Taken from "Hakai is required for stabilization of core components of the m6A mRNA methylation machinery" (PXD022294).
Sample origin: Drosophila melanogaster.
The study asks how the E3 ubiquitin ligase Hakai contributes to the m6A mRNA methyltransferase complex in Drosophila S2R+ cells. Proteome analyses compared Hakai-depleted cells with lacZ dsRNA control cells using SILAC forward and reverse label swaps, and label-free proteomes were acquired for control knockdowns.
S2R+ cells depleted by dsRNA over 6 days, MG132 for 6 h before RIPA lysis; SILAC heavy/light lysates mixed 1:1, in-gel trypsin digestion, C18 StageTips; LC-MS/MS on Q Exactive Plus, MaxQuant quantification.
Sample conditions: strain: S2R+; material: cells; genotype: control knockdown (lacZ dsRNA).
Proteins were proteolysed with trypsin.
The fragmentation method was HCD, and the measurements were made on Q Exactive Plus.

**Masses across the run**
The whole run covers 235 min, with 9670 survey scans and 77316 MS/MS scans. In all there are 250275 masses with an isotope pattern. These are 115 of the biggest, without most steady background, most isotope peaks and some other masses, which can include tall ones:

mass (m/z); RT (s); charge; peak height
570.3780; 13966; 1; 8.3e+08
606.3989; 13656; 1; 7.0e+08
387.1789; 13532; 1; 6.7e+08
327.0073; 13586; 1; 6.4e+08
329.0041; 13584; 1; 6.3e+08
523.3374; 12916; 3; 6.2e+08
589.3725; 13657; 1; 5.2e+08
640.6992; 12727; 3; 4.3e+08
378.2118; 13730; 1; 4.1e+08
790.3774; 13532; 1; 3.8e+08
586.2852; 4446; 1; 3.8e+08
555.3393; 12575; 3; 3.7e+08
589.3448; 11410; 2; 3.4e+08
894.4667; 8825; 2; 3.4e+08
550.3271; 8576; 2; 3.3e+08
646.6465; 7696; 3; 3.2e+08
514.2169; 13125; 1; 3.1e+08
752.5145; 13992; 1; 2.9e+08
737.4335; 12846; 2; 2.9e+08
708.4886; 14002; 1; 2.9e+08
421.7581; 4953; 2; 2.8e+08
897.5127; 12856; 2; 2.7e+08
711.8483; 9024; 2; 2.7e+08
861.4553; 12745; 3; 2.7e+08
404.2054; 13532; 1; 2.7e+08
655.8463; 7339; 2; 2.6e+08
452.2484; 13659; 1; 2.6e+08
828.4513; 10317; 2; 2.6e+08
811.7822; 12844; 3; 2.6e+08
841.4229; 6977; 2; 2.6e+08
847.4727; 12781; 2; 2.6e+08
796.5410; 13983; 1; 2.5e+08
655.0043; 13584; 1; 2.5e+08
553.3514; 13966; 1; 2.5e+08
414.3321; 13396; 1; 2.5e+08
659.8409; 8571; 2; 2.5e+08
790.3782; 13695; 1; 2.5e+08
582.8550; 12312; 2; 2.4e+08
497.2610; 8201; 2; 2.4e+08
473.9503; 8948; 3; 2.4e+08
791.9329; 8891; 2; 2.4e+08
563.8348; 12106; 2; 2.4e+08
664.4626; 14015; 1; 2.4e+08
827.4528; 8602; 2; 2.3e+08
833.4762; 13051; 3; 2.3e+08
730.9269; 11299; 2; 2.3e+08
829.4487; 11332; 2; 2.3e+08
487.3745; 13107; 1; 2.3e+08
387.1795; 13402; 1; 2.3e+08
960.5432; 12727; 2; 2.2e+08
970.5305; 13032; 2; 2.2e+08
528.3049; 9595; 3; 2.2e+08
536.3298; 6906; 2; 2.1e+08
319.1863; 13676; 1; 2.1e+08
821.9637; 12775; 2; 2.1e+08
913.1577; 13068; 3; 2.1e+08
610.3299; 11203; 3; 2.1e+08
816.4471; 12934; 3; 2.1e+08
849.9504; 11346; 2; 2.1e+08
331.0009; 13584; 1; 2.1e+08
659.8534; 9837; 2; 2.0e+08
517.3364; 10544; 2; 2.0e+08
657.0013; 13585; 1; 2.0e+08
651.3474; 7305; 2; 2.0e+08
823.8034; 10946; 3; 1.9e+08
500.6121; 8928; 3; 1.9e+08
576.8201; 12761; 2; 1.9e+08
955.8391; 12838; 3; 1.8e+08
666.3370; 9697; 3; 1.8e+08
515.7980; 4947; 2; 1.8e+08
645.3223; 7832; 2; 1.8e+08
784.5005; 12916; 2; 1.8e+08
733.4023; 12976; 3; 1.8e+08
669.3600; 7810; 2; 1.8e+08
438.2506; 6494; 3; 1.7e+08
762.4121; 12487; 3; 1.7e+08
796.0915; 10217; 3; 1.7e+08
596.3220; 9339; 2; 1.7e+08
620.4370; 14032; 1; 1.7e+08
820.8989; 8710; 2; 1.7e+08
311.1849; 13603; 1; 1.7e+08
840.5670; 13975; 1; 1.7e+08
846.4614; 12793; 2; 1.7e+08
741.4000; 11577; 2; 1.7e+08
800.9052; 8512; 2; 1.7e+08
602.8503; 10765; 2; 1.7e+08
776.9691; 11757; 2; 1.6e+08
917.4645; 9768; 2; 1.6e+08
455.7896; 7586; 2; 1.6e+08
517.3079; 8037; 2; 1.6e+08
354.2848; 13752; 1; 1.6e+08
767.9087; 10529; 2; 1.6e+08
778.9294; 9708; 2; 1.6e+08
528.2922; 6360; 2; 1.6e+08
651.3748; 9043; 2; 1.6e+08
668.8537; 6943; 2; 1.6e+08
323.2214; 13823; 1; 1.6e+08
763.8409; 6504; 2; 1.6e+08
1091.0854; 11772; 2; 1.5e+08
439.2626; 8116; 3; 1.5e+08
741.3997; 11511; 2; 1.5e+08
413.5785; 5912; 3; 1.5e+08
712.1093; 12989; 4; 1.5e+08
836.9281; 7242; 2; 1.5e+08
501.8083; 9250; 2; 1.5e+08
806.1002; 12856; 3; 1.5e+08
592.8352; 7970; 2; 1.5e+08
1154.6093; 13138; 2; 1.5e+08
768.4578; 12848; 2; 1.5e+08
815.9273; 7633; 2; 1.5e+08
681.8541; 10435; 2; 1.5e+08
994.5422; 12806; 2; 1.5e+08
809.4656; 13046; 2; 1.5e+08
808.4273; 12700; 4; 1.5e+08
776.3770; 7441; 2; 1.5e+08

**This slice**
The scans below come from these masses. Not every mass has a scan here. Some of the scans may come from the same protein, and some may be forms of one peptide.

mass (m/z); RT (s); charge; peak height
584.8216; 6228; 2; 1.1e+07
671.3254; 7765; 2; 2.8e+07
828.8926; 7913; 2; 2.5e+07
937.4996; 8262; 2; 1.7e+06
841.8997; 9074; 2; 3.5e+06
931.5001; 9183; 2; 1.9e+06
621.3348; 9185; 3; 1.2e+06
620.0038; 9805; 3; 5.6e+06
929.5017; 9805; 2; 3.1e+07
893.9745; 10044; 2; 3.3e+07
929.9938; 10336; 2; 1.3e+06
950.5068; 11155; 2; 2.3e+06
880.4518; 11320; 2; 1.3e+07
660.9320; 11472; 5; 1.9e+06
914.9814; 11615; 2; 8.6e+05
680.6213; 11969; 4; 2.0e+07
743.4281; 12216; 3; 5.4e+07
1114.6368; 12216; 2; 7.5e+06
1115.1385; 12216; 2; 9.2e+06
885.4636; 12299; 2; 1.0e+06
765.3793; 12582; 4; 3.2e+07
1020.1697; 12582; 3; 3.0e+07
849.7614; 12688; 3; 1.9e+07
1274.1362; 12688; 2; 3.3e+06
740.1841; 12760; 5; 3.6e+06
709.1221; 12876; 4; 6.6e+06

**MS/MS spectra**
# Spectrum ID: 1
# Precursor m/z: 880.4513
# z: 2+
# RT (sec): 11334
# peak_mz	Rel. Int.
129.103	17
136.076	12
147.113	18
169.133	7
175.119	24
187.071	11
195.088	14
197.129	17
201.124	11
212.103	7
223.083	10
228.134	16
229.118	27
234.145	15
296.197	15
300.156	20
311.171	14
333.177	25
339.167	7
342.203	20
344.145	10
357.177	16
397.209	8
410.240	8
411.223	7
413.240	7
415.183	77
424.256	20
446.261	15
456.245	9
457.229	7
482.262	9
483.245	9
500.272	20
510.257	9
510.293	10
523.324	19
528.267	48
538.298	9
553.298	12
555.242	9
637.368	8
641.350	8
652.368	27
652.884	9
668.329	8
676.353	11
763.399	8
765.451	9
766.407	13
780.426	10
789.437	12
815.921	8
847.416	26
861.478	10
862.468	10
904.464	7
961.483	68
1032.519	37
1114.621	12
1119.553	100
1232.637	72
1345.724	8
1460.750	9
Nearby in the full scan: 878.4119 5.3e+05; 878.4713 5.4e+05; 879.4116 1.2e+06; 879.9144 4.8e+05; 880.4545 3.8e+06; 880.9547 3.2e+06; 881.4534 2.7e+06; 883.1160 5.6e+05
Interpreted peaks:
y(1)-H2O 129.103
y(1) 147.113
b(2) 187.071
internal-LS 201.124
internal-DI 229.118
b(3) 300.156
y(3) 333.177
internal-IDI 342.203
internal-DID 344.145
internal-AGDL 357.177
b(4) 415.183
y(4) 446.261
internal-DIDI 457.229
a(5) 500.272
b(5)-H2O 510.257
b(5) 528.267
b(6) 641.350
y(6) 676.353
y(7) 789.437
y(8) 904.464
y(9) 961.483
y(10) 1032.519
y(11) 1119.553
y(12) 1232.637
y(13) 1345.724
y(14) 1460.750
Best hit: ADIDILSAGDLTEIGEK (confidence 0.99)
Protein: ABC-type glutathione-S-conjugate transporter (MRP, Q8T9C5)

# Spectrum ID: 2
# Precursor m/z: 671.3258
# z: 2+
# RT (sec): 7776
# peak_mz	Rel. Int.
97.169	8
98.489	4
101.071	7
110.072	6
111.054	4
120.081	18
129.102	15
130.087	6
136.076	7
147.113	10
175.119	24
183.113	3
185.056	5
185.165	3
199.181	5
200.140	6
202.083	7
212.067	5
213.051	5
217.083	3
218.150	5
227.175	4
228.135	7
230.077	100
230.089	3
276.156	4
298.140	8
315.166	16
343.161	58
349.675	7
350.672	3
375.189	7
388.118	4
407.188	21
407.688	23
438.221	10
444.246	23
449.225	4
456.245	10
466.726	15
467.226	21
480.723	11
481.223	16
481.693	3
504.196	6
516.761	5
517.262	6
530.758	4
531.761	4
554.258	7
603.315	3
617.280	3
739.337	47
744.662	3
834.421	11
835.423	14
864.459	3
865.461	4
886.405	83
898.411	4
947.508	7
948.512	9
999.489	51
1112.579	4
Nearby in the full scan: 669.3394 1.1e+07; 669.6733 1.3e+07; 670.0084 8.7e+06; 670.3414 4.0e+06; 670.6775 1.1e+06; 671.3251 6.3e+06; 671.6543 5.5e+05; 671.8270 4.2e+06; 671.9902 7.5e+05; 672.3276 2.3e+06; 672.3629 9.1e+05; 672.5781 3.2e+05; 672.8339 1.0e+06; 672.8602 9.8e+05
Interpreted peaks:
Imm-Q 101.071
Imm-F 120.081
Imm-Y 136.076
y(1) 175.119
internal-IL-CO 199.181
internal-NI-CO 200.140
a(2) 202.083
b(2)-H2O 212.067
b(2)-NH3 213.051
internal-IL 227.175
internal-NI 228.135
b(2) 230.077
a(3) 315.166
b(3) 343.161
b(4) 456.245
y(4) 554.258
b(5) 603.315
y(6) 739.337
y(7) 886.405
y(8) 999.489
y(9) 1112.579
Best hit: DNILFGQTYDR (confidence 0.99)
Protein: ABC-type glutathione-S-conjugate transporter (MRP, Q8T9C5)

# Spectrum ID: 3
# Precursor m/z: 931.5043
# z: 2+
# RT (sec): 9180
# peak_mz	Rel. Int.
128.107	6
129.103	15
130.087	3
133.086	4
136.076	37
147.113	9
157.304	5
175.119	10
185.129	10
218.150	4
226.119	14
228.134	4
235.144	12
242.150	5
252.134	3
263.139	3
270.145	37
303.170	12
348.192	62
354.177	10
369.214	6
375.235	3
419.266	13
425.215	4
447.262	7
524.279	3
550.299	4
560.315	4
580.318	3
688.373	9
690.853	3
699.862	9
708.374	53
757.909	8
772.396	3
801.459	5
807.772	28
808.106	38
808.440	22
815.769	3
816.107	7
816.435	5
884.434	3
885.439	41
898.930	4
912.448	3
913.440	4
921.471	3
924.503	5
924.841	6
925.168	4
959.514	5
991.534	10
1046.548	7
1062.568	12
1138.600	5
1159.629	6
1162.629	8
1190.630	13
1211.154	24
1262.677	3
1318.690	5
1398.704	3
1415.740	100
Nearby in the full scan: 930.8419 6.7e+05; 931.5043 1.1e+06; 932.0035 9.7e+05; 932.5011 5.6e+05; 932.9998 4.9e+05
Interpreted peaks:
Imm-Y 136.076
y(1) 175.119
b(2) 185.129
internal-PQ 226.119
internal-YV-CO 235.144
internal-IQ 242.150
internal-YV 263.139
b(3) 348.192
internal-PQQ 354.177
y(3) 375.235
a(4) 419.266
internal-PQQA 425.215
b(4) 447.262
y(5) 560.315
y(6) 688.373
y(12)-NH3^2+ 699.862
y(12)^2+ 708.374
y(13)^2+ 757.909
y(7) 801.459
y(8) 991.534
y(9) 1062.568
y(10) 1190.630
y(11) 1318.690
y(12) 1415.740
Best hit: LAYVPQQAW[+3.9949]IQNATVR (confidence 0.90)
Protein: ABC-type glutathione-S-conjugate transporter (MRP, Q8T9C5)

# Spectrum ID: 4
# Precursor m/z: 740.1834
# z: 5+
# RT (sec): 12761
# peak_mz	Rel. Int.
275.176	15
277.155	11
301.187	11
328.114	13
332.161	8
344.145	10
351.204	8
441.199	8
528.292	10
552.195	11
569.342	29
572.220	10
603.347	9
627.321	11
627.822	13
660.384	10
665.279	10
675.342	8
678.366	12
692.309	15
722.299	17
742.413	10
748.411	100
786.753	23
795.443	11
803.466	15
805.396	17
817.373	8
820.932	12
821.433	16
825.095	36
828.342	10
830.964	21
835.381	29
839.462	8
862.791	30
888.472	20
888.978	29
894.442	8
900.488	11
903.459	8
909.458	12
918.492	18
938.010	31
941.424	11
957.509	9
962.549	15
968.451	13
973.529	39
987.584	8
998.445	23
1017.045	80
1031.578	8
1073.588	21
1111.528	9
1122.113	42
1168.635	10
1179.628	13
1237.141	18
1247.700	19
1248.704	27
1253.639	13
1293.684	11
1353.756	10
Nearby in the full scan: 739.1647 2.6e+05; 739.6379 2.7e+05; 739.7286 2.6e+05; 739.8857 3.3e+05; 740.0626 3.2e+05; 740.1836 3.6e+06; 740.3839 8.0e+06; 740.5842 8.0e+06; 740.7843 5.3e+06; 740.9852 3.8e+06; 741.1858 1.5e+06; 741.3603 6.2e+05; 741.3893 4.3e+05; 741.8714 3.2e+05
Interpreted peaks:
internal-LY 277.155
y(3) 301.187
internal-DDP 328.114
internal-LDD 344.145
internal-LDDP 441.199
y(19)^3+ 678.366
b(7) 722.299
y(21)^3+ 748.411
y(22)^3+ 786.753
y(14)^2+ 795.443
b(8)-H2O 817.373
y(23)^3+ 825.095
y(15)^2+ 830.964
b(8) 835.381
y(24)^3+ 862.791
y(16)^2+ 888.472
y(16)^2+ M+1 888.978
y(25)^3+ 900.488
y(8) 918.492
y(17)^2+ 938.010
y(18)^2+ 973.529
b(9) 998.445
y(19)^2+ 1017.045
y(9) 1031.578
y(20)^2+ 1073.588
b(10) 1111.528
y(21)^2+ 1122.113
y(10) 1168.635
y(22)^2+ 1179.628
y(23)^2+ 1237.141
y(24)^2+ 1293.684
y(12) 1353.756
Best hit: AVYSDADLYLLDDPLSAVDAHVGKHIFEEVIGPK (confidence 0.99)
Protein: ABC-type glutathione-S-conjugate transporter (MRP, Q8T9C5)

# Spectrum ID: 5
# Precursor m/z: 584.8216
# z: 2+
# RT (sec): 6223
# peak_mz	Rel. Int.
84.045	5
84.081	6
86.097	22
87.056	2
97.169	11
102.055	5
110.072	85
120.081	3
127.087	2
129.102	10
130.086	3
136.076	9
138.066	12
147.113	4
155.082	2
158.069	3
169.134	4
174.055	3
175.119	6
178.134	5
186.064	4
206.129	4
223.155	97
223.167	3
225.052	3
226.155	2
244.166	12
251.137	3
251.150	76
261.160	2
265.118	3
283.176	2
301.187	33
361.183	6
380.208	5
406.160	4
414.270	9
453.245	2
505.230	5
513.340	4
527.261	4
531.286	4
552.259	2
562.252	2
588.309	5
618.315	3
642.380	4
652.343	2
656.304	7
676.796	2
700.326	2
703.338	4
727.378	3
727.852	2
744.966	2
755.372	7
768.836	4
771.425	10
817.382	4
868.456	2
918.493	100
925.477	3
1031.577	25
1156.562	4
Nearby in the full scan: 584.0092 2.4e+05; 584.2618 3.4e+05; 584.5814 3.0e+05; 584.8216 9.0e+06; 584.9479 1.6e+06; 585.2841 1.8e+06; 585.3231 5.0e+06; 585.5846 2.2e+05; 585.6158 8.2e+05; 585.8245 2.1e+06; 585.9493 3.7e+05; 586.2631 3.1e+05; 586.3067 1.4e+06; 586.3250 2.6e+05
Compared with scan 4, the neutral mass is about 2528.25 Da lighter. The peaks in common include that scan's y(3), y(8) and y(9).
Interpreted peaks:
Imm-E-H2O 84.045
Imm-K-NH3 84.081
Imm-L/I 86.097
Imm-E 102.055
Imm-H 110.072
Imm-F 120.081
internal-GP-CO 127.087
y(1)-H2O 129.102
y(1)-NH3 130.086
y(1) 147.113
internal-GP 155.082
a(2) 223.155
y(2)-H2O 226.155
y(2) 244.166
b(2) 251.150
internal-IF 261.160
y(3)-H2O 283.176
y(3) 301.187
b(3)-H2O 380.208
internal-FEE 406.160
y(4) 414.270
internal-FEEV 505.230
y(5) 513.340
b(4) 527.261
y(6) 642.380
b(5) 656.304
a(6) 727.378
b(6) 755.372
y(7) 771.425
b(7) 868.456
y(8) 918.493
b(8) 925.477
y(9) 1031.577
Best hit: HIFEEVIGPK (confidence 0.99)
Protein: ABC-type glutathione-S-conjugate transporter (MRP, Q8T9C5)

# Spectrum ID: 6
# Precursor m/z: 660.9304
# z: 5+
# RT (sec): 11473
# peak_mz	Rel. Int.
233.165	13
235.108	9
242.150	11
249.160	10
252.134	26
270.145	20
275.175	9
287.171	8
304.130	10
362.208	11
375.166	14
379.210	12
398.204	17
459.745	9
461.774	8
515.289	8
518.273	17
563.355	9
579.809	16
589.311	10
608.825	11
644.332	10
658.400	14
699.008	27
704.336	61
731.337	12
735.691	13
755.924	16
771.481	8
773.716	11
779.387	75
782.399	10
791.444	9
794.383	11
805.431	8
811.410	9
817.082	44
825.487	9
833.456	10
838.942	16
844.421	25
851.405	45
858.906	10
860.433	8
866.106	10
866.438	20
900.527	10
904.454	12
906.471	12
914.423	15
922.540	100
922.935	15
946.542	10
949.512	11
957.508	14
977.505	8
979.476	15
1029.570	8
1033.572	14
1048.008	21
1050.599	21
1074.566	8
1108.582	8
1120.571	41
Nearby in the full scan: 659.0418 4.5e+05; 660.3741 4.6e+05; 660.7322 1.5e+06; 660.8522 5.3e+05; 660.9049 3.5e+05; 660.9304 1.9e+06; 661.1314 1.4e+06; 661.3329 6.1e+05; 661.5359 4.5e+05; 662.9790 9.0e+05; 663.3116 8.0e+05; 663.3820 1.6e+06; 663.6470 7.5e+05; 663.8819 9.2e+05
Interpreted peaks:
internal-IQ 242.150
internal-IQH 379.210
y(8)^2+ 515.289
b(5) 518.273
y(9)^2+ 579.809
b(6) 589.311
y(10)^2+ 644.332
y(5) 658.400
y(17)^3+ 699.008
b(7) 704.336
y(6) 771.481
y(19)^3+ 779.387
y(13)^2+ 794.383
y(20)^3+ 817.082
b(8) 851.405
y(14)^2+ 858.906
y(21)^3+ 866.106
y(21)^3+ M+1 866.438
y(7) 900.527
y(22)^3+ 904.454
y(15)-NH3^2+ 914.423
y(15)^2+ 922.935
y(16)^2+ 979.476
y(8) 1029.570
y(17)^2+ 1048.008
Best hit: NKGAFADFIIQHLQEGNEEEEELNQIKR at M+1 (confidence 0.90); NKGAFADFIIQ[+0.9840]HLQEGNEEEEELNQIKR (confidence 0.05)
Protein: ABC-type glutathione-S-conjugate transporter (MRP, Q8T9C5)

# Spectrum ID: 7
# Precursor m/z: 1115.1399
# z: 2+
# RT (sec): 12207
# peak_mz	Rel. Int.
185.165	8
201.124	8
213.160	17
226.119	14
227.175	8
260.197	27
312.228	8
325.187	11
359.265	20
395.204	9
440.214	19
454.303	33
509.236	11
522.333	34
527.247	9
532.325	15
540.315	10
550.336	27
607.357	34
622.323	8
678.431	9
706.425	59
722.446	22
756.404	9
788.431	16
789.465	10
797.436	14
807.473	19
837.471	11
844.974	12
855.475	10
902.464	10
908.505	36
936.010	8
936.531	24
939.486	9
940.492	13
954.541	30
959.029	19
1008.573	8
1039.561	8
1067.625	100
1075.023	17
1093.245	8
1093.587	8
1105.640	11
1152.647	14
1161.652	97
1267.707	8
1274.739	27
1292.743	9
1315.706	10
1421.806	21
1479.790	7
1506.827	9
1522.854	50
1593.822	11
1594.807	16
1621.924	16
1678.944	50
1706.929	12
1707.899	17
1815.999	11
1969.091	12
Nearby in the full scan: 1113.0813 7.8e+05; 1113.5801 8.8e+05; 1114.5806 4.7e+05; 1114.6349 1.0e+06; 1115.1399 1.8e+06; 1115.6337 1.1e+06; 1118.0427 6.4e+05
Interpreted peaks:
a(2) 185.165
internal-VT 201.124
b(2) 213.160
internal-PQ 226.119
y(2) 260.197
b(3) 312.228
internal-PQV 325.187
y(3) 359.265
internal-VTHG 395.204
internal-PQVD 440.214
y(4) 522.333
internal-PQVDS 527.247
b(5)-H2O 532.325
b(5) 550.336
b(6) 607.357
a(7) 678.431
b(7) 706.425
y(6) 722.446
b(15)-H2O^2+ 788.431
b(8)-H2O 789.465
b(15)^2+ 797.436
b(8) 807.473
y(7) 837.471
b(16)-H2O^2+ 844.974
y(16)^2+ 908.505
b(9) 954.541
y(17)^2+ 959.029
b(10) 1067.625
p-H2O^2+ 1105.640
y(10) 1161.652
y(11) 1274.739
b(12) 1292.743
y(12) 1421.806
b(14) 1506.827
y(13) 1522.854
y(14) 1621.924
y(15) 1678.944
y(16) 1815.999
b(18) 1969.091
Best hit: VLVTHGVTFLPQVDSIYVIK at M+1 (confidence 0.99)
Protein: ABC-type glutathione-S-conjugate transporter (MRP, Q8T9C5)

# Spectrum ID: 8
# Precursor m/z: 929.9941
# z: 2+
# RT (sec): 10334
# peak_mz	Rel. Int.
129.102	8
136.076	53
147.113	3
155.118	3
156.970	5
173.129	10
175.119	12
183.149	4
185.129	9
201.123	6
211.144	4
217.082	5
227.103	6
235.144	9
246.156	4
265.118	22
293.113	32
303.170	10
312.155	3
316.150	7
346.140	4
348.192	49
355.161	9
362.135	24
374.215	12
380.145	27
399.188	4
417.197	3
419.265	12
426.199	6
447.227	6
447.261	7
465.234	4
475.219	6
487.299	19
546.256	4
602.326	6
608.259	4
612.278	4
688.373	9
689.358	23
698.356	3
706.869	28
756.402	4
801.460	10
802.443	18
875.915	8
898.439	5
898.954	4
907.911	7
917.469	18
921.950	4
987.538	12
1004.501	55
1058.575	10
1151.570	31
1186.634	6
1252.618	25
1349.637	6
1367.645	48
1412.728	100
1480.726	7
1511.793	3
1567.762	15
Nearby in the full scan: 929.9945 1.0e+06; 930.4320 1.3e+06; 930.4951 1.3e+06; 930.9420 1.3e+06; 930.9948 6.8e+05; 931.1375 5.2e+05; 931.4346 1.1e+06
Relative to scan 3, this peptide measures about 3.02 Da lighter. The peaks in common include scan 3's b(2), b(3), b(4), y(1), y(6) and y(7). Shifted by that mass, divided by the ion's charge: that scan's y(12) to 1412.728, y(12)^2+ to 706.869, y(13)^2+ to 756.402.
Interpreted peaks:
Imm-Y 136.076
y(1) 175.119
b(2) 185.129
b(3) 348.192
internal-PQ[+0.9840]Q 355.161
a(4) 419.265
internal-PQ[+0.9840]QA 426.199
b(4) 447.261
internal-PQ[+0.9840]QAW 612.278
y(6) 688.373
y(12)-NH3^2+ 698.356
y(12)^2+ 706.869
y(13)^2+ 756.402
y(7) 801.460
y(8) 987.538
y(9) 1058.575
y(10) 1186.634
y(12) 1412.728
y(13) 1511.793
Best hit: LAYVPQ[+0.9840]QAWIQNATVR (confidence 0.95)
Protein: ABC-type glutathione-S-conjugate transporter (MRP, Q8T9C5)

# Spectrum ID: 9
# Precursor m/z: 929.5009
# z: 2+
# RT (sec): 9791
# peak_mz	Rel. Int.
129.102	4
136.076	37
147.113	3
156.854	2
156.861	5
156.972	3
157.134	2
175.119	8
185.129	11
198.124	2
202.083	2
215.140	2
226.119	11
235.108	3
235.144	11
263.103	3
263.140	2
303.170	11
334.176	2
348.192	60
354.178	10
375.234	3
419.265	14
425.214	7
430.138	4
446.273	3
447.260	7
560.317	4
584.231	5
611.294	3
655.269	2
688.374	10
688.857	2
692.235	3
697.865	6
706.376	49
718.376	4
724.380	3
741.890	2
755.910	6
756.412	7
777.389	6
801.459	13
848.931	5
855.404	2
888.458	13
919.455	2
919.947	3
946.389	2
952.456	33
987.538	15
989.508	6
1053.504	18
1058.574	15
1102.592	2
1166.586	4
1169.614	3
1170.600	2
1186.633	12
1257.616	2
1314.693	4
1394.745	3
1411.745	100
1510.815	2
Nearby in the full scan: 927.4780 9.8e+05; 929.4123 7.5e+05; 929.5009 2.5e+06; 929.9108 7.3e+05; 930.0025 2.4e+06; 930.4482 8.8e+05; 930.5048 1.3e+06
Compared with scan 8, the neutral mass is about 0.99 Da lighter. The peaks in common include scan 8's b(3), b(4), y(1), y(6), y(7), y(8), y(9) and y(10). Moved by the same mass, divided by the ion's charge: that scan's y(12) to 1411.745, y(12)^2+ to 706.376, y(13) to 1510.815, y(13)^2+ to 755.910.
Interpreted peaks:
Imm-Y 136.076
a(2) 157.134
y(1) 175.119
b(2) 185.129
internal-PQ-CO 198.124
internal-PQ 226.119
internal-AY 235.108
internal-YV-CO 235.144
internal-YV 263.140
internal-AYV 334.176
b(3) 348.192
internal-PQQ 354.178
y(3) 375.234
a(4) 419.265
internal-PQQA 425.214
y(4) 446.273
b(4) 447.260
y(5) 560.317
internal-PQQAW 611.294
y(6) 688.374
y(12)-NH3^2+ 697.865
y(12)^2+ 706.376
internal-PQQAWI 724.380
y(13)^2+ 755.910
y(13)^2+ M+1 756.412
y(7) 801.459
y(8) 987.538
y(9) 1058.574
y(10)-NH3 1169.614
y(10) 1186.633
y(11) 1314.693
y(12) 1411.745
y(13) 1510.815
Best hit: LAYVPQQAWIQNATVR (confidence 0.99)
Protein: ABC-type glutathione-S-conjugate transporter (MRP, Q8T9C5)

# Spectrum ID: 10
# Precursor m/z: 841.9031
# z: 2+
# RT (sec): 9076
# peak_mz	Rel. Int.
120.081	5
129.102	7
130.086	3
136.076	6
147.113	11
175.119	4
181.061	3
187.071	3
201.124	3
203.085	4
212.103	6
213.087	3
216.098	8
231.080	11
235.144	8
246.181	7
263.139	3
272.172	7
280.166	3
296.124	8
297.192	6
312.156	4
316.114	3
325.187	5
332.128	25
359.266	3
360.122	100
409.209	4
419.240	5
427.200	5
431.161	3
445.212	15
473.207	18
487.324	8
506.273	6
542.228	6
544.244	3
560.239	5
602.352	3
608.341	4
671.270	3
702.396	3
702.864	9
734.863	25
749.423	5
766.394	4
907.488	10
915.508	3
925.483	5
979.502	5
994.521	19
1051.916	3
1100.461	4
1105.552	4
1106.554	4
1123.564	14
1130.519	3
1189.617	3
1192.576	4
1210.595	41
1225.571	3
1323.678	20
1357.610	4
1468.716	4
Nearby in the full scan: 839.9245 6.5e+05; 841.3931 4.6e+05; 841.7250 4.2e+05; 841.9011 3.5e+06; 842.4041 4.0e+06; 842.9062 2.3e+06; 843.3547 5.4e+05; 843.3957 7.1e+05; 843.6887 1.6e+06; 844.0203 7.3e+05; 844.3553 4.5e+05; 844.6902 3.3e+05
Interpreted peaks:
Imm-F 120.081
y(1)-H2O 129.102
y(1)-NH3 130.086
y(1) 147.113
internal-GE 187.071
internal-IS 201.124
a(2) 203.085
b(2) 231.080
y(2) 246.181
b(3)-CH4SO 296.124
a(3) 332.128
y(3) 359.266
b(3) 360.122
b(4)-CH4SO 409.209
a(4) 445.212
b(4) 473.207
y(4) 487.324
b(5)-H2O 542.228
b(5) 560.239
y(5) 602.352
b(6)-H2O 671.270
y(6) 749.423
y(8) 907.488
y(9) 994.521
y(10)-H2O 1105.552
y(10)-H2O M+1 1106.554
y(10) 1123.564
y(11)-H2O 1192.576
y(11) 1210.595
y(12) 1323.678
Best hit: [+26.0157]-M[+15.9949]GEISESGTFDQLVK (confidence 0.85)
Protein: ABC-type glutathione-S-conjugate transporter (MRP, Q8T9C5)

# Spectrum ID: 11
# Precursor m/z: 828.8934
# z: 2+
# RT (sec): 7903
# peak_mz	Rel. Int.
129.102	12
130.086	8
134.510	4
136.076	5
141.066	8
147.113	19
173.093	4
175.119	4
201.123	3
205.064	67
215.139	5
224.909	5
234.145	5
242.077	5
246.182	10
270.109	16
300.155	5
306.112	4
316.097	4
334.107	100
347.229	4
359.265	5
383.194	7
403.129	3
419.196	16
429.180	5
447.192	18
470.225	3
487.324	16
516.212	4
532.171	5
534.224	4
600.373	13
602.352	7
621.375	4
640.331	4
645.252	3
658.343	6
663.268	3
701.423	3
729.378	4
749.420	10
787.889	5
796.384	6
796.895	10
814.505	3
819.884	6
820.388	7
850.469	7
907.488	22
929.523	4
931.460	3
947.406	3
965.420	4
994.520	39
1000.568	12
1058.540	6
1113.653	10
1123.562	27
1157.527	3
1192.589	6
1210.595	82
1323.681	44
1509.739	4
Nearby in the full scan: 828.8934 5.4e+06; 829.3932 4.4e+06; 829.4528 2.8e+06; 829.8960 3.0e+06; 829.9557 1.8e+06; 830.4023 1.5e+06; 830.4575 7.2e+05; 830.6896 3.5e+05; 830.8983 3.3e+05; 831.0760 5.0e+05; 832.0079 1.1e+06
Against scan 10, the neutral mass is about 26.02 Da lighter. Recurring here: that scan's y(4), y(5), y(6), y(8), y(9), y(10), y(11) and y(12). Moved by the same mass: scan 10's b(2) to 205.064, b(3) to 334.107, b(4) to 447.192, b(5) to 534.224.
Interpreted peaks:
y(1)-H2O 129.102
y(1)-NH3 130.086
b(2)-CH4SO 141.066
y(1) 147.113
internal-IS 201.123
b(2) 205.064
y(2) 246.182
b(3)-CH4SO 270.109
internal-GEI 300.155
a(3) 306.112
b(3)-H2O 316.097
b(3) 334.107
y(3) 359.265
b(4)-CH4SO 383.194
a(4) 419.196
b(4)-H2O 429.180
b(4) 447.192
b(5)-CH4SO 470.225
y(4) 487.324
b(5)-H2O 516.212
b(5) 534.224
y(5) 602.352
b(6)-H2O 645.252
b(6) 663.268
y(6) 749.420
p-CH4SO^2+ 796.895
p-H2O^2+ 819.884
p-H2O^2+ M+1 820.388
y(7) 850.469
y(8) 907.488
y(9) 994.520
y(10) 1123.562
y(11)-H2O 1192.589
y(11) 1210.595
y(12) 1323.681
y(14) 1509.739
Best hit: M[+15.9949]GEISESGTFDQLVK (confidence 0.99)
Protein: ABC-type glutathione-S-conjugate transporter (MRP, Q8T9C5)
Another precursor seems to contribute: TAEDKLADLTPGVLSK (2+), giving b(2) 173.093, y(2) 234.145, y(3) 347.229, y(6) 600.373, b(6) 658.343, y(7) 701.423, b(7) 729.378, y(8) 814.505, y(10) 1000.568, b(10) 1058.540, y(11) 1113.653

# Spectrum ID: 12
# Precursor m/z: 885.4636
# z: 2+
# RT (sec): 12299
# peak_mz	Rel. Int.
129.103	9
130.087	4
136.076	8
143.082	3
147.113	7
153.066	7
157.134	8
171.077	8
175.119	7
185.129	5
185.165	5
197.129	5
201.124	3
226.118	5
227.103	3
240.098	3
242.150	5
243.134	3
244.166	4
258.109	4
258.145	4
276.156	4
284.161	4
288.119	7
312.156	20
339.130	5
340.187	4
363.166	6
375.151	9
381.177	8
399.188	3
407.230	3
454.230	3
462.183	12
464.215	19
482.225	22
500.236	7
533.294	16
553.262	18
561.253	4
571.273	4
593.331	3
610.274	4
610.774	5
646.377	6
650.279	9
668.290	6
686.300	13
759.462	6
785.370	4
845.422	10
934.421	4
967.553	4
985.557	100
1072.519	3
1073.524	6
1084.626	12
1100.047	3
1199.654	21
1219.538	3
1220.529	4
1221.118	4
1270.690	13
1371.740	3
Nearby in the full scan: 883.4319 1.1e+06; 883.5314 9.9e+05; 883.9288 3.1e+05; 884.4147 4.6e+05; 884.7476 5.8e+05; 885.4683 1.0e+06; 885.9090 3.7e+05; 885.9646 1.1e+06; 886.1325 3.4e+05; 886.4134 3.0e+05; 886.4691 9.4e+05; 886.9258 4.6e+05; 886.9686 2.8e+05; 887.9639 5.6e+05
Interpreted peaks:
y(1)-H2O 129.103
y(1)-NH3 130.087
y(1) 147.113
a(2) 197.129
internal-IS 201.124
internal-PE 227.103
internal-EL 243.134
y(2)-H2O 258.145
y(2) 276.156
a(3) 284.161
internal-TAD 288.119
b(3) 312.156
internal-PEL 340.187
internal-STAD 375.151
b(4)-H2O 381.177
b(4) 399.188
b(5)-H2O 482.225
b(5) 500.236
y(5) 533.294
b(6)-H2O 553.262
b(6) 571.273
y(6) 646.377
b(7)-H2O 668.290
b(7) 686.300
y(7) 759.462
b(8) 785.370
y(9)-H2O 967.553
y(9) 985.557
y(10) 1084.626
y(11) 1199.654
y(12) 1270.690
y(13) 1371.740
Best hit: [-17.0265]-QISSTADVPELLGTVEK (confidence 0.99)
Protein: ABC-type glutathione-S-conjugate transporter (MRP, Q8T9C5)

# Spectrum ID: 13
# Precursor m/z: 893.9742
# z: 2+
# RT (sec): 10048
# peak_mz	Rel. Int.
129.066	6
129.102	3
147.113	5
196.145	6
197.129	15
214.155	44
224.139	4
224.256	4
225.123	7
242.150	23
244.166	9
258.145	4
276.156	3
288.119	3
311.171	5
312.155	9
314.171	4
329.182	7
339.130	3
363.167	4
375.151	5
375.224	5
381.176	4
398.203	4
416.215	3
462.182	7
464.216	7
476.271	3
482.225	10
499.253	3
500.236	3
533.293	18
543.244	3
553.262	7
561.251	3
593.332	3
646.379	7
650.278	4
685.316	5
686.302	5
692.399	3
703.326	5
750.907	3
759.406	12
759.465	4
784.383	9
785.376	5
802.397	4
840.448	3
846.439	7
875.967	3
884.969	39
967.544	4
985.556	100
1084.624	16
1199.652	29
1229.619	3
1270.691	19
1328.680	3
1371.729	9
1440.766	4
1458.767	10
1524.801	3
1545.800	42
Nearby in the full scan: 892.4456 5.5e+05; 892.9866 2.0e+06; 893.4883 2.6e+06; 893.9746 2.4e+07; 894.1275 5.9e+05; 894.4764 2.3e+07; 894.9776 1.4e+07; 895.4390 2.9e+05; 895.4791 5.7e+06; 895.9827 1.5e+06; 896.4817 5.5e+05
Compared with scan 12, this peptide measures about 17.02 Da heavier. The peaks in common include that scan's y(5), y(6), y(7), y(9), y(10), y(11), y(12) and y(13). Shifted by that mass: that scan's b(3) to 329.182, b(4) to 416.215, b(7) to 703.326, b(8) to 802.397.
Interpreted peaks:
y(1)-H2O 129.102
y(1) 147.113
internal-VP 197.129
a(2) 214.155
b(2)-H2O 224.139
b(2)-NH3 225.123
b(2) 242.150
y(2)-H2O 258.145
y(2) 276.156
internal-TAD 288.119
b(3)-H2O 311.171
b(3)-NH3 312.155
b(3) 329.182
internal-STAD 375.151
y(3) 375.224
b(4)-H2O 398.203
b(4) 416.215
y(4) 476.271
b(5)-H2O 499.253
b(5)-NH3 500.236
y(5) 533.293
y(6) 646.379
b(7)-H2O 685.316
b(7)-NH3 686.302
b(7) 703.326
y(7) 759.465
b(8)-H2O 784.383
b(8)-NH3 785.376
b(8) 802.397
p-H2O^2+ 884.969
y(9)-H2O 967.544
y(9) 985.556
y(10) 1084.624
y(11) 1199.652
y(12) 1270.691
y(13) 1371.729
y(14)-H2O 1440.766
y(14) 1458.767
y(15) 1545.800
Best hit: QISSTADVPELLGTVEK (confidence 0.99)
Protein: ABC-type glutathione-S-conjugate transporter (MRP, Q8T9C5)

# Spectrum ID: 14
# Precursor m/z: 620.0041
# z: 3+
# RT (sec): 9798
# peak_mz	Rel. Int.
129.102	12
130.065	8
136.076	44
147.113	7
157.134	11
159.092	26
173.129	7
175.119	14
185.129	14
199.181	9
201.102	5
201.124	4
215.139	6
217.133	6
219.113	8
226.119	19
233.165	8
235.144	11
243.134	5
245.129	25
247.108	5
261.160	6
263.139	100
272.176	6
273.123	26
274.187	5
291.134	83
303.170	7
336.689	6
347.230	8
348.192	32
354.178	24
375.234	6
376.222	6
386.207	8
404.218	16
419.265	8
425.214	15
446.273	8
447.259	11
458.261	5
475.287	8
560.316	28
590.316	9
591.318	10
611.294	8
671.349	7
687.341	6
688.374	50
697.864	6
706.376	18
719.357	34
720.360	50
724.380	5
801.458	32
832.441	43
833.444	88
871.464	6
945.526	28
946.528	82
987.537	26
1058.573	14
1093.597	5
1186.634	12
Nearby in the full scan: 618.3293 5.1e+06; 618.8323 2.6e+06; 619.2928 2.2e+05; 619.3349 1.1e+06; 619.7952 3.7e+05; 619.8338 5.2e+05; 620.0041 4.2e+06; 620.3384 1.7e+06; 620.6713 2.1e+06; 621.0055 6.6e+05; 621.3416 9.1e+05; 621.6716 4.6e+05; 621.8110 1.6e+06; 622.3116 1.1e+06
The same neutral mass as scan 9, at another charge and at about the same time. Recurring here: that scan's y(4), y(5), y(6), y(7), y(8), y(9), y(10) and y(12)^2+.
Interpreted peaks:
Imm-Y 136.076
a(2) 157.134
Imm-W 159.092
y(1) 175.119
b(2) 185.129
y(2) 274.187
b(3) 348.192
internal-PQQ 354.178
y(3) 375.234
a(4) 419.265
internal-PQQA 425.214
y(4) 446.273
b(4) 447.259
y(5) 560.316
internal-PQQAW 611.294
y(6)-NH3 671.349
y(6) 688.374
y(12)-NH3^2+ 697.864
y(12)^2+ 706.376
internal-PQQAWI 724.380
y(7) 801.458
b(8) 871.464
y(8) 987.537
y(9) 1058.573
y(10) 1186.634
Best hit: LAYVPQQAWIQNATVR (confidence 0.99)
Protein: ABC-type glutathione-S-conjugate transporter (MRP, Q8T9C5)

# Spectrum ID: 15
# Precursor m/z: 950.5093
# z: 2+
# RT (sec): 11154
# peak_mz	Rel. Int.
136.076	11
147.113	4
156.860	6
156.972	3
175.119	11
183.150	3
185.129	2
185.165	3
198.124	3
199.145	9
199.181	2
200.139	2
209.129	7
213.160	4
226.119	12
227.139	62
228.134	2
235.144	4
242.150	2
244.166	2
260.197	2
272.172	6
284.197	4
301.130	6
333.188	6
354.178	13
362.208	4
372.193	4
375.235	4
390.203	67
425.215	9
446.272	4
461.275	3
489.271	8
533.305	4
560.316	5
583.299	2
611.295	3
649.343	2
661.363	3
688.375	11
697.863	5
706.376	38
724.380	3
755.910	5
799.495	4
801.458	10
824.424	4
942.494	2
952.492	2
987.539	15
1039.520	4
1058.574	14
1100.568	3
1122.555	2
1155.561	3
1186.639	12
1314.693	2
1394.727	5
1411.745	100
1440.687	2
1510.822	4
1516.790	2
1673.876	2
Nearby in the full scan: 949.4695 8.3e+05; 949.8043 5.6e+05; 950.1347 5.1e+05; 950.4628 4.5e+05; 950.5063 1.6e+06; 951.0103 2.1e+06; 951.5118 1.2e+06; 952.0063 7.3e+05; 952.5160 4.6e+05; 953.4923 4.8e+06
Against scan 14, this peptide measures about 42.01 Da heavier. Recurring here: that scan's y(4), y(5), y(6), y(7), y(8), y(9), y(10) and y(12)^2+. Shifted by that mass: that scan's b(2) to 227.139, b(3) to 390.203, b(4) to 489.271.
Interpreted peaks:
Imm-Y 136.076
y(1) 175.119
internal-PQ-CO 198.124
a(2) 199.145
b(2)-H2O 209.129
internal-PQ 226.119
b(2) 227.139
internal-IQ 242.150
internal-PQQ 354.178
a(3) 362.208
b(3)-H2O 372.193
y(3) 375.235
b(3) 390.203
internal-PQQA 425.215
y(4) 446.272
a(4) 461.275
b(4) 489.271
y(5) 560.316
internal-PQQAW 611.295
y(11)-NH3^2+ 649.343
y(6) 688.375
y(12)-NH3^2+ 697.863
y(12)^2+ 706.376
internal-PQQAWI 724.380
y(13)^2+ 755.910
y(7) 801.458
b(7)-H2O 824.424
y(8) 987.539
y(9) 1058.574
y(10) 1186.639
y(11) 1314.693
y(12)-NH3 1394.727
y(12) 1411.745
y(13) 1510.822
y(14) 1673.876
Best hit: [+42.0106]-LAYVPQQAWIQNATVR (confidence 0.80)
Protein: ABC-type glutathione-S-conjugate transporter (MRP, Q8T9C5), if the peptide is right

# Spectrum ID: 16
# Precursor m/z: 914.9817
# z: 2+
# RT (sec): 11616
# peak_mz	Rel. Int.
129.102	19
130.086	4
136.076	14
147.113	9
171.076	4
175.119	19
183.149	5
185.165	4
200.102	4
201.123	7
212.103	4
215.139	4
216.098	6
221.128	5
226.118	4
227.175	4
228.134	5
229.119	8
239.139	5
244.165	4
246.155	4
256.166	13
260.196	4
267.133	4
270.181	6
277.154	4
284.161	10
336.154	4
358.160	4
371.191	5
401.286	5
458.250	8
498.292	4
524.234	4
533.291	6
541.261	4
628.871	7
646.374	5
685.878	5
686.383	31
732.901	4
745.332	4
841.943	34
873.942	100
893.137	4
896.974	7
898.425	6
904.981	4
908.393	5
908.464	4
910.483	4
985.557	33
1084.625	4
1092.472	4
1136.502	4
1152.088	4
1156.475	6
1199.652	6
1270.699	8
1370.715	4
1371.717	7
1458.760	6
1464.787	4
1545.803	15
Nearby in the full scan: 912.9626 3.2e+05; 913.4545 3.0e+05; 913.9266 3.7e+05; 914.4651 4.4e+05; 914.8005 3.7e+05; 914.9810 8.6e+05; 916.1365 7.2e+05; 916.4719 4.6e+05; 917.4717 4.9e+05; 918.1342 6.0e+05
Compared with scan 13, the neutral mass is about 42.02 Da heavier. Recurring here: that scan's y(6), y(9), y(10), y(11), y(12), y(13), y(14) and y(15). Moved by the same mass: scan 13's b(2) to 284.161, b(3) to 371.191, b(7) to 745.332.
Interpreted peaks:
y(1)-H2O 129.102
y(1)-NH3 130.086
y(1) 147.113
b(1) 171.076
a(2) 256.166
b(2)-NH3 267.133
b(2) 284.161
b(3) 371.191
y(5) 533.291
b(5)-H2O 541.261
y(6) 646.374
y(13)^2+ 686.383
b(7) 745.332
y(9) 985.557
y(10) 1084.625
y(11) 1199.652
y(12) 1270.699
y(13) 1371.717
y(14) 1458.760
y(15) 1545.803
Best hit: [+42.0106]-QISSTADVPELLGTVEK (confidence 0.90)
Protein: ABC-type glutathione-S-conjugate transporter (MRP, Q8T9C5)

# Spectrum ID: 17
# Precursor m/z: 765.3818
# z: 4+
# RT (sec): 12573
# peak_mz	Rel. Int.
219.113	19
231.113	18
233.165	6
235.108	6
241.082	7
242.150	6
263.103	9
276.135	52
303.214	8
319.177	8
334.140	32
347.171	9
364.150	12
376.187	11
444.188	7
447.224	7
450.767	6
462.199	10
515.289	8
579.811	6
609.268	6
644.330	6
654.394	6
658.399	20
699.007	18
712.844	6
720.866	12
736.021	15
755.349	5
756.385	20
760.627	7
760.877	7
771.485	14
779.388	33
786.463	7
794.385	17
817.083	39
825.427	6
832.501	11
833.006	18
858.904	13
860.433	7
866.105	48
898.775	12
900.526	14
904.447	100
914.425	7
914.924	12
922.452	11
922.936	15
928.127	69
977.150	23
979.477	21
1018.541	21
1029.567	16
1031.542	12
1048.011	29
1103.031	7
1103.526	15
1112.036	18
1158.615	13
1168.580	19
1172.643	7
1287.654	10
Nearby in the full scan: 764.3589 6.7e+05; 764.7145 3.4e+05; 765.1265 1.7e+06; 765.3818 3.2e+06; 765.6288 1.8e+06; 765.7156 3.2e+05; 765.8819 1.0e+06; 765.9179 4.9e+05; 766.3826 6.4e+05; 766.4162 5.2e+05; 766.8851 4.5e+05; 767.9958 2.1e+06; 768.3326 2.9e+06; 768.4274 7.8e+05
Interpreted peaks:
internal-AF 219.113
internal-DF-CO 235.108
internal-IQ 242.150
internal-DF 263.103
b(3) 276.135
y(2) 303.214
a(4) 319.177
internal-FAD 334.140
b(4) 347.171
internal-DFI 376.187
b(5)-H2O 444.188
internal-ADFI 447.224
y(7)^2+ 450.767
b(5) 462.199
y(8)^2+ 515.289
y(9)^2+ 579.811
b(6) 609.268
y(10)^2+ 644.330
y(5) 658.399
y(17)^3+ 699.007
p-H2O^4+ 760.627
p-NH3^4+ 760.877
y(6) 771.485
y(19)^3+ 779.388
y(13)^2+ 794.385
y(20)^3+ 817.083
y(14)^2+ 858.904
y(21)^3+ 866.105
y(7) 900.526
y(22)^3+ 904.447
y(15)-NH3^2+ 914.425
y(15)-NH3^2+ M+1 914.924
y(15)^2+ 922.936
y(23)^3+ 928.127
y(24)^3+ 977.150
y(16)^2+ 979.477
y(8) 1029.567
y(17)^2+ 1048.011
y(18)-H2O^2+ 1103.031
y(18)-NH3^2+ 1103.526
y(18)^2+ 1112.036
y(9) 1158.615
y(19)^2+ 1168.580
y(10) 1287.654
Best hit: GAFADFIIQHLQEGNEEEEELNQIKR at M+1 (confidence 0.99)
Protein: ABC-type glutathione-S-conjugate transporter (MRP, Q8T9C5)

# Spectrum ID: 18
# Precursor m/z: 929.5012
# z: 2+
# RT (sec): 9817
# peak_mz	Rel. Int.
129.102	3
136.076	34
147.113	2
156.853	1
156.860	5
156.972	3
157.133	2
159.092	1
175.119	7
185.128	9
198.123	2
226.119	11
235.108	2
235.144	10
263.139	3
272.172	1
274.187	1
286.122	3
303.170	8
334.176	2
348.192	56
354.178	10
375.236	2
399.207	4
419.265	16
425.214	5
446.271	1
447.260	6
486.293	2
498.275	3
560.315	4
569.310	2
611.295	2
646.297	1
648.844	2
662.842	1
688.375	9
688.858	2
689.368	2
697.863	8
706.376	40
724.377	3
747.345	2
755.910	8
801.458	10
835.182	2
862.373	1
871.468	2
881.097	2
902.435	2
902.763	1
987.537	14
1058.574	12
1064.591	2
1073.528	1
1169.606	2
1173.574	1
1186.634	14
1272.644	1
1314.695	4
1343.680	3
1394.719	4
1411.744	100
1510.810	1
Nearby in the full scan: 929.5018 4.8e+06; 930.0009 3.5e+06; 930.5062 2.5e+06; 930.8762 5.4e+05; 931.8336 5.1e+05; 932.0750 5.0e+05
Same precursor as scan 9 and at about the same time. The peaks in common include that scan's y(8), y(9), y(10), y(11), y(12), y(12)^2+, y(13) and y(13)^2+.
Interpreted peaks:
Imm-Y 136.076
a(2) 157.133
Imm-W 159.092
y(1) 175.119
b(2) 185.128
internal-PQ-CO 198.123
internal-PQ 226.119
internal-AY 235.108
internal-YV-CO 235.144
internal-YV 263.139
y(2) 274.187
internal-AYV 334.176
b(3) 348.192
internal-PQQ 354.178
y(3) 375.236
a(4) 419.265
internal-PQQA 425.214
y(4) 446.271
b(4) 447.260
y(5) 560.315
internal-PQQAW 611.295
y(11)-H2O^2+ 648.844
y(6) 688.375
y(12)-NH3^2+ 697.863
y(12)^2+ 706.376
internal-PQQAWI 724.377
y(13)^2+ 755.910
y(7) 801.458
b(8) 871.468
y(8) 987.537
y(9) 1058.574
y(10)-NH3 1169.606
y(10) 1186.634
y(11) 1314.695
b(12)-H2O 1394.719
y(12) 1411.744
y(13) 1510.810
Best hit: LAYVPQQAWIQNATVR (confidence 0.99)
Protein: ABC-type glutathione-S-conjugate transporter (MRP, Q8T9C5)

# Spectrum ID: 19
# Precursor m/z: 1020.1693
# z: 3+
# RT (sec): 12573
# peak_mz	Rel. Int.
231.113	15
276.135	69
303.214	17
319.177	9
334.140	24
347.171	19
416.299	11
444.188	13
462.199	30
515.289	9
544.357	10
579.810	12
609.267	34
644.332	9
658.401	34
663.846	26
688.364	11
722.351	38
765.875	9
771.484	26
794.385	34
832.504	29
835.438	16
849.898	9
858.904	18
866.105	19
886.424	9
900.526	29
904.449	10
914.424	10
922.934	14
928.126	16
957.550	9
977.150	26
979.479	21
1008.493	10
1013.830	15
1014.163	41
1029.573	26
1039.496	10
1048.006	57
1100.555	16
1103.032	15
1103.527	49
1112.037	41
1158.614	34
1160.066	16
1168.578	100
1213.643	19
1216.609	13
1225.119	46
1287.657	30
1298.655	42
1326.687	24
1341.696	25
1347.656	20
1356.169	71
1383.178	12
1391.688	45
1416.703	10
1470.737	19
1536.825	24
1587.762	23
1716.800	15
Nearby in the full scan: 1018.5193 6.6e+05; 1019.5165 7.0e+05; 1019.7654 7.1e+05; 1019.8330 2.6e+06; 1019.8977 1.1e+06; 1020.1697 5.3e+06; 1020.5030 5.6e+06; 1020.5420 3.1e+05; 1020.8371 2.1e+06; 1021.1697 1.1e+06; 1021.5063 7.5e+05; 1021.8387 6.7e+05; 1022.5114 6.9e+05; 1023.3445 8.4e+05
Interpreted peaks:
b(3) 276.135
y(2) 303.214
a(4) 319.177
internal-FAD 334.140
b(4) 347.171
y(3) 416.299
b(5)-H2O 444.188
b(5) 462.199
y(8)^2+ 515.289
y(4) 544.357
y(9)^2+ 579.810
b(6) 609.267
y(10)^2+ 644.332
y(5) 658.401
b(7) 722.351
y(12)^2+ 765.875
y(6) 771.484
y(13)^2+ 794.385
b(8) 835.438
y(14)-H2O^2+ 849.898
y(14)^2+ 858.904
y(7) 900.526
y(15)-NH3^2+ 914.424
y(15)^2+ 922.934
y(23)^3+ 928.126
y(24)^3+ 977.150
y(16)^2+ 979.479
p-H2O^3+ 1013.830
p-NH3^3+ 1014.163
y(8) 1029.573
y(17)-NH3^2+ 1039.496
y(17)^2+ 1048.006
b(10) 1100.555
y(18)-H2O^2+ 1103.032
y(18)-NH3^2+ 1103.527
y(18)^2+ 1112.037
y(9) 1158.614
y(19)-NH3^2+ 1160.066
y(19)^2+ 1168.578
b(11) 1213.643
y(20)-NH3^2+ 1216.609
y(20)^2+ 1225.119
y(10) 1287.657
y(21)^2+ 1298.655
b(12) 1341.696
y(22)-NH3^2+ 1347.656
y(22)^2+ 1356.169
y(23)-NH3^2+ 1383.178
y(23)^2+ 1391.688
y(11) 1416.703
b(13) 1470.737
y(13) 1587.762
y(14) 1716.800
Best hit: GAFADFIIQHLQEGNEEEEELNQIKR at M+1 (confidence 0.99)
Protein: ABC-type glutathione-S-conjugate transporter (MRP, Q8T9C5)

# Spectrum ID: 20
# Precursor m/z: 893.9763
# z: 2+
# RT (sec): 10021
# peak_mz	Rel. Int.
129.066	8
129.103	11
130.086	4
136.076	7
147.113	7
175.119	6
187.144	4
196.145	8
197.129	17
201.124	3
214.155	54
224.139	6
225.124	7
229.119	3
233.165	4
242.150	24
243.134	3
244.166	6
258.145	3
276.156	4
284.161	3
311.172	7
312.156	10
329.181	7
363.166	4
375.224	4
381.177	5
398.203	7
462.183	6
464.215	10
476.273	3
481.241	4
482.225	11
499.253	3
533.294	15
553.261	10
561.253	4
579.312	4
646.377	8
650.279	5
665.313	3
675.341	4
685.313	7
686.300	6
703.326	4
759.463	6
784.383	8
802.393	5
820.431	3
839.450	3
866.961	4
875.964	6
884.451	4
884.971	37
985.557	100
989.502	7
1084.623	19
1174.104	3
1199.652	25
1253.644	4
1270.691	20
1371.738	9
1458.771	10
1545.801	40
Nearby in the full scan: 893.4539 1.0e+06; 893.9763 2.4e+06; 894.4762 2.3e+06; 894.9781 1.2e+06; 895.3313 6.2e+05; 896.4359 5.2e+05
Same precursor as scan 13 and at about the same time. Shared peaks include that scan's y(7), y(9), y(10), y(11), y(12), y(13), y(14) and y(15).
Interpreted peaks:
y(1)-H2O 129.103
y(1)-NH3 130.086
y(1) 147.113
internal-VP 197.129
internal-IS 201.124
a(2) 214.155
b(2)-H2O 224.139
b(2)-NH3 225.124
internal-VE 229.119
b(2) 242.150
internal-EL 243.134
y(2)-H2O 258.145
y(2) 276.156
b(3)-H2O 311.172
b(3)-NH3 312.156
b(3) 329.181
y(3) 375.224
b(4)-H2O 398.203
y(4) 476.273
b(5)-H2O 499.253
y(5) 533.294
y(6) 646.377
b(7)-H2O 685.313
b(7)-NH3 686.300
b(7) 703.326
y(7) 759.463
b(8)-H2O 784.383
b(8) 802.393
p-H2O^2+ 884.971
y(9) 985.557
y(10) 1084.623
y(11) 1199.652
y(12) 1270.691
y(13) 1371.738
y(14) 1458.771
y(15) 1545.801
Best hit: QISSTADVPELLGTVEK (confidence 0.99)
Protein: ABC-type glutathione-S-conjugate transporter (MRP, Q8T9C5)

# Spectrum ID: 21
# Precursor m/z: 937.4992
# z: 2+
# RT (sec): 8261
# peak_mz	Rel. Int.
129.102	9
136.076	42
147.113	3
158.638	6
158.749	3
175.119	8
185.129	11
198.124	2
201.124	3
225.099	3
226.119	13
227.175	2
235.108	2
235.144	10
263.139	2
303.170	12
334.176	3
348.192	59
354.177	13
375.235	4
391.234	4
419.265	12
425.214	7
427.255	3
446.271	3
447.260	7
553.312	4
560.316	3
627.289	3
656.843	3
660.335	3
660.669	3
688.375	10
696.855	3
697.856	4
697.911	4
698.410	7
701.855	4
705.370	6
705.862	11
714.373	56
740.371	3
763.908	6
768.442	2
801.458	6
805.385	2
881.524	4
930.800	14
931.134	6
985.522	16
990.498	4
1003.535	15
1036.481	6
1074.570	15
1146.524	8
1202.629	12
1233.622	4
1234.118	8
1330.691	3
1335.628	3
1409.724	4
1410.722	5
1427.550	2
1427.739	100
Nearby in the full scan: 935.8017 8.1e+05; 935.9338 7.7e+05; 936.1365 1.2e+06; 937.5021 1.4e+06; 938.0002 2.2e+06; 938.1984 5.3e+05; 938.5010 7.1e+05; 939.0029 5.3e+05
Relative to scan 14, the neutral mass is about 15.99 Da heavier. The peaks in common include that scan's b(3), b(4), y(1), y(3), y(4), y(5), y(6) and y(7). Moved by the same mass, divided by the ion's charge: scan 14's y(8) to 1003.535, y(9) to 1074.570, y(10) to 1202.629, y(12)^2+ to 714.373.
Interpreted peaks:
Imm-Y 136.076
y(1) 175.119
b(2) 185.129
internal-PQ-CO 198.124
internal-TV 201.124
internal-PQ 226.119
internal-AY 235.108
internal-YV-CO 235.144
internal-YV 263.139
internal-AYV 334.176
b(3) 348.192
internal-PQQ 354.177
y(3) 375.235
a(4) 419.265
internal-PQQA 425.214
y(4) 446.271
b(4) 447.260
y(5) 560.316
internal-PQQAW[+15.9949] 627.289
y(11)-H2O^2+ 656.843
y(6) 688.375
y(12)-H2O^2+ 705.370
y(12)-NH3^2+ 705.862
y(12)^2+ 714.373
internal-PQQAW[+15.9949]I 740.371
y(13)^2+ 763.908
y(7) 801.458
y(8)-H2O 985.522
y(8) 1003.535
y(9) 1074.570
y(10) 1202.629
y(11) 1330.691
y(12)-H2O 1409.724
b(12)-H2O 1410.722
y(12) 1427.739
Best hit: LAYVPQQAW[+15.9949]IQNATVR (confidence 0.90)
Protein: ABC-type glutathione-S-conjugate transporter (MRP, Q8T9C5)

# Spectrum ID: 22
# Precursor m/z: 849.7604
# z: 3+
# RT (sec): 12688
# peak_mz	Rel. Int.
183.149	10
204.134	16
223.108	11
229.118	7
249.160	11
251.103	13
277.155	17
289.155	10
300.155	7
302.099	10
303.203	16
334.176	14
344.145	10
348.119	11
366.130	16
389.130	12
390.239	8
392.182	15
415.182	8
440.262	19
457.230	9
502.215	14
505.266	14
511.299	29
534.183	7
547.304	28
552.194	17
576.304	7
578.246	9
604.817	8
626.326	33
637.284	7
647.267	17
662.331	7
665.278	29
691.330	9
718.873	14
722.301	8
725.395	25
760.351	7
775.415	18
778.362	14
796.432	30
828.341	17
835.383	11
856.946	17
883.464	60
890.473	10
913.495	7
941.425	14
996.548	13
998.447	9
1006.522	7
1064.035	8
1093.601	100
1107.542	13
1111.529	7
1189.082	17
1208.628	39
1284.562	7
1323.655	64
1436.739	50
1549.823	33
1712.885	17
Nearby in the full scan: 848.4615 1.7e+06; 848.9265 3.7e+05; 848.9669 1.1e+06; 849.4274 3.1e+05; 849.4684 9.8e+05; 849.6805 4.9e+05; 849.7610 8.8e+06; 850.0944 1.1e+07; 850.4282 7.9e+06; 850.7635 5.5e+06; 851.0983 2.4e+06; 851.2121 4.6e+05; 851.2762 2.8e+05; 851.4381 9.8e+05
Compared with scan 4, the neutral mass is about 1149.62 Da lighter. Recurring here: that scan's b(7), b(8), b(9) and b(10). Moved by the same mass, divided by the ion's charge: scan 4's y(12) to 204.134 (y(2) here), y(21)^2+ to 547.304 (y(11)^2+ here), y(22)^2+ to 604.817 (y(12)^2+ here), y(23)^2+ to 662.331 (y(13)^2+ here), y(24)^2+ to 718.873 (y(14)^2+ here).
Interpreted peaks:
y(2) 204.134
internal-YS-CO 223.108
internal-DL 229.118
internal-LY-CO 249.160
internal-YS 251.103
internal-LY 277.155
internal-ADL 300.155
internal-DAD 302.099
y(3) 303.203
b(3) 334.176
internal-LDD 344.145
internal-YSD-H2O 348.119
internal-YSD 366.130
internal-SDAD 389.130
internal-LYL 390.239
internal-DLY 392.182
internal-DADL 415.182
y(4) 440.262
internal-LLDD 457.230
internal-DLYL 505.266
y(5) 511.299
y(11)^2+ 547.304
y(12)^2+ 604.817
y(6) 626.326
y(13)^2+ 662.331
y(14)^2+ 718.873
b(7) 722.301
y(7) 725.395
y(15)^2+ 775.415
y(8) 796.432
b(8) 835.383
y(16)^2+ 856.946
y(9) 883.464
y(17)^2+ 913.495
y(10) 996.548
b(9) 998.447
y(19)^2+ 1006.522
y(20)^2+ 1064.035
y(11) 1093.601
y(21)^2+ 1107.542
b(10) 1111.529
y(22)^2+ 1189.082
y(12) 1208.628
y(13) 1323.655
y(14) 1436.739
y(15) 1549.823
y(16) 1712.885
Best hit: AVYSDADLYLLDDPLSAVDAHVGK (confidence 0.99)
Protein: ABC-type glutathione-S-conjugate transporter (MRP, Q8T9C5)

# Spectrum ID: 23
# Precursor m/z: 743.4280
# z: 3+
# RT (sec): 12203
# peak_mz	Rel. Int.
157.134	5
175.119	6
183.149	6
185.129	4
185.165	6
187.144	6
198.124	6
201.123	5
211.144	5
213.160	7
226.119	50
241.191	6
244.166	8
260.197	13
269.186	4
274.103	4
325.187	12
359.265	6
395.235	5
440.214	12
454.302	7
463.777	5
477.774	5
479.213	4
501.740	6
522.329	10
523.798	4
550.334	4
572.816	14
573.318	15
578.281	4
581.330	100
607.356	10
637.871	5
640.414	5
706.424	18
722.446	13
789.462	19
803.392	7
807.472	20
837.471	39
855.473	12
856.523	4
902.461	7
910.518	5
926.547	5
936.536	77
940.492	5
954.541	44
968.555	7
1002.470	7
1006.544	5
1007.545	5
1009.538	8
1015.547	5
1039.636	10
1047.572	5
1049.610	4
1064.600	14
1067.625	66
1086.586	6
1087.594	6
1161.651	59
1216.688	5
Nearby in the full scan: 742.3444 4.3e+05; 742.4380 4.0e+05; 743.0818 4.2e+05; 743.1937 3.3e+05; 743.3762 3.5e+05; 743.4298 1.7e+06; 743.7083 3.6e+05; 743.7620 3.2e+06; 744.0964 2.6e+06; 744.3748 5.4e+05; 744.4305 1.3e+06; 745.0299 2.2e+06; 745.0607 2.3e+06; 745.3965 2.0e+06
Interpreted peaks:
internal-LP-CO 183.149
a(2) 185.165
internal-PQ-CO 198.124
internal-VT 201.123
internal-LP 211.144
b(2) 213.160
internal-PQ 226.119
y(2) 260.197
internal-PQV 325.187
y(3) 359.265
b(8)-H2O^2+ 395.235
internal-PQVD 440.214
b(9)^2+ 477.774
internal-DSIY 479.213
y(4) 522.329
y(9)-H2O^2+ 523.798
b(5) 550.334
y(10)-NH3^2+ 572.816
y(10)-NH3^2+ M+1 573.318
y(10)^2+ 581.330
b(6) 607.356
y(11)^2+ 637.871
b(7) 706.424
y(6) 722.446
b(8)-H2O 789.462
b(8) 807.472
y(7) 837.471
a(9) 926.547
y(8) 936.536
b(9) 954.541
a(10) 1039.636
y(9)-NH3 1047.572
b(10)-H2O 1049.610
y(9) 1064.600
b(10) 1067.625
y(10) 1161.651
Best hit: VLVTHGVTFLPQVDSIYVIK (confidence 0.99)
Protein: ABC-type glutathione-S-conjugate transporter (MRP, Q8T9C5)

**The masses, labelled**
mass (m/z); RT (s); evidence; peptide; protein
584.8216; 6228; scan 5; HIFEEVIGPK; MRP
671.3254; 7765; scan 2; DNILFGQTYDR; MRP
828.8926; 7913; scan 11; M[+15.9949]GEISESGTFDQLVK; MRP
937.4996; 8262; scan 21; LAYVPQQAW[+15.9949]IQNATVR; MRP
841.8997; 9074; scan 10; [+26.0157]-M[+15.9949]GEISESGTFDQLVK; MRP
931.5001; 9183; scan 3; LAYVPQQAW[+3.9949]IQNATVR; MRP
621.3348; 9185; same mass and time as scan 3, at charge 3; LAYVPQQAW[+3.9949]IQNATVR; MRP
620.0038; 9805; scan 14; LAYVPQQAWIQNATVR; MRP
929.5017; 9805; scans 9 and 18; LAYVPQQAWIQNATVR; MRP
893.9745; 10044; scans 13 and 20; QISSTADVPELLGTVEK; MRP
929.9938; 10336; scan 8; LAYVPQ[+0.9840]QAWIQNATVR; MRP
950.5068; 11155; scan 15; [+42.0106]-LAYVPQQAWIQNATVR (uncertain); MRP, if the peptide is right
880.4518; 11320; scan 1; ADIDILSAGDLTEIGEK; MRP
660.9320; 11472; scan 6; NKGAFADFIIQHLQEGNEEEEELNQIKR at M+1; MRP
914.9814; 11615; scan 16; [+42.0106]-QISSTADVPELLGTVEK; MRP
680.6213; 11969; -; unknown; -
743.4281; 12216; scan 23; VLVTHGVTFLPQVDSIYVIK; MRP
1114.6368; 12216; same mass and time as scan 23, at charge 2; VLVTHGVTFLPQVDSIYVIK; MRP
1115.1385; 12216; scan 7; VLVTHGVTFLPQVDSIYVIK at M+1; MRP
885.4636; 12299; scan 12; [-17.0265]-QISSTADVPELLGTVEK; MRP
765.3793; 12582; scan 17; GAFADFIIQHLQEGNEEEEELNQIKR at M+1; MRP
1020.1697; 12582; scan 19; GAFADFIIQHLQEGNEEEEELNQIKR at M+1; MRP
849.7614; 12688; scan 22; AVYSDADLYLLDDPLSAVDAHVGK; MRP
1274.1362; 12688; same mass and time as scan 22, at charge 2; AVYSDADLYLLDDPLSAVDAHVGK; MRP
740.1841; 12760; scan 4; AVYSDADLYLLDDPLSAVDAHVGKHIFEEVIGPK; MRP
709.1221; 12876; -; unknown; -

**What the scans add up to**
- Scans 1, 2, 3, 4, 5, 6, 7, 8, 9, 10, 11, 12, 13, 14, 16, 17, 18, 19, 20, 21, 22 and 23: 11 peptides of ABC-type glutathione-S-conjugate transporter (MRP, Q8T9C5). These scans cover residues 711-737, 751-767, 784-817 and 826-905 of its 1548 residues. Scan 15 may belong here too.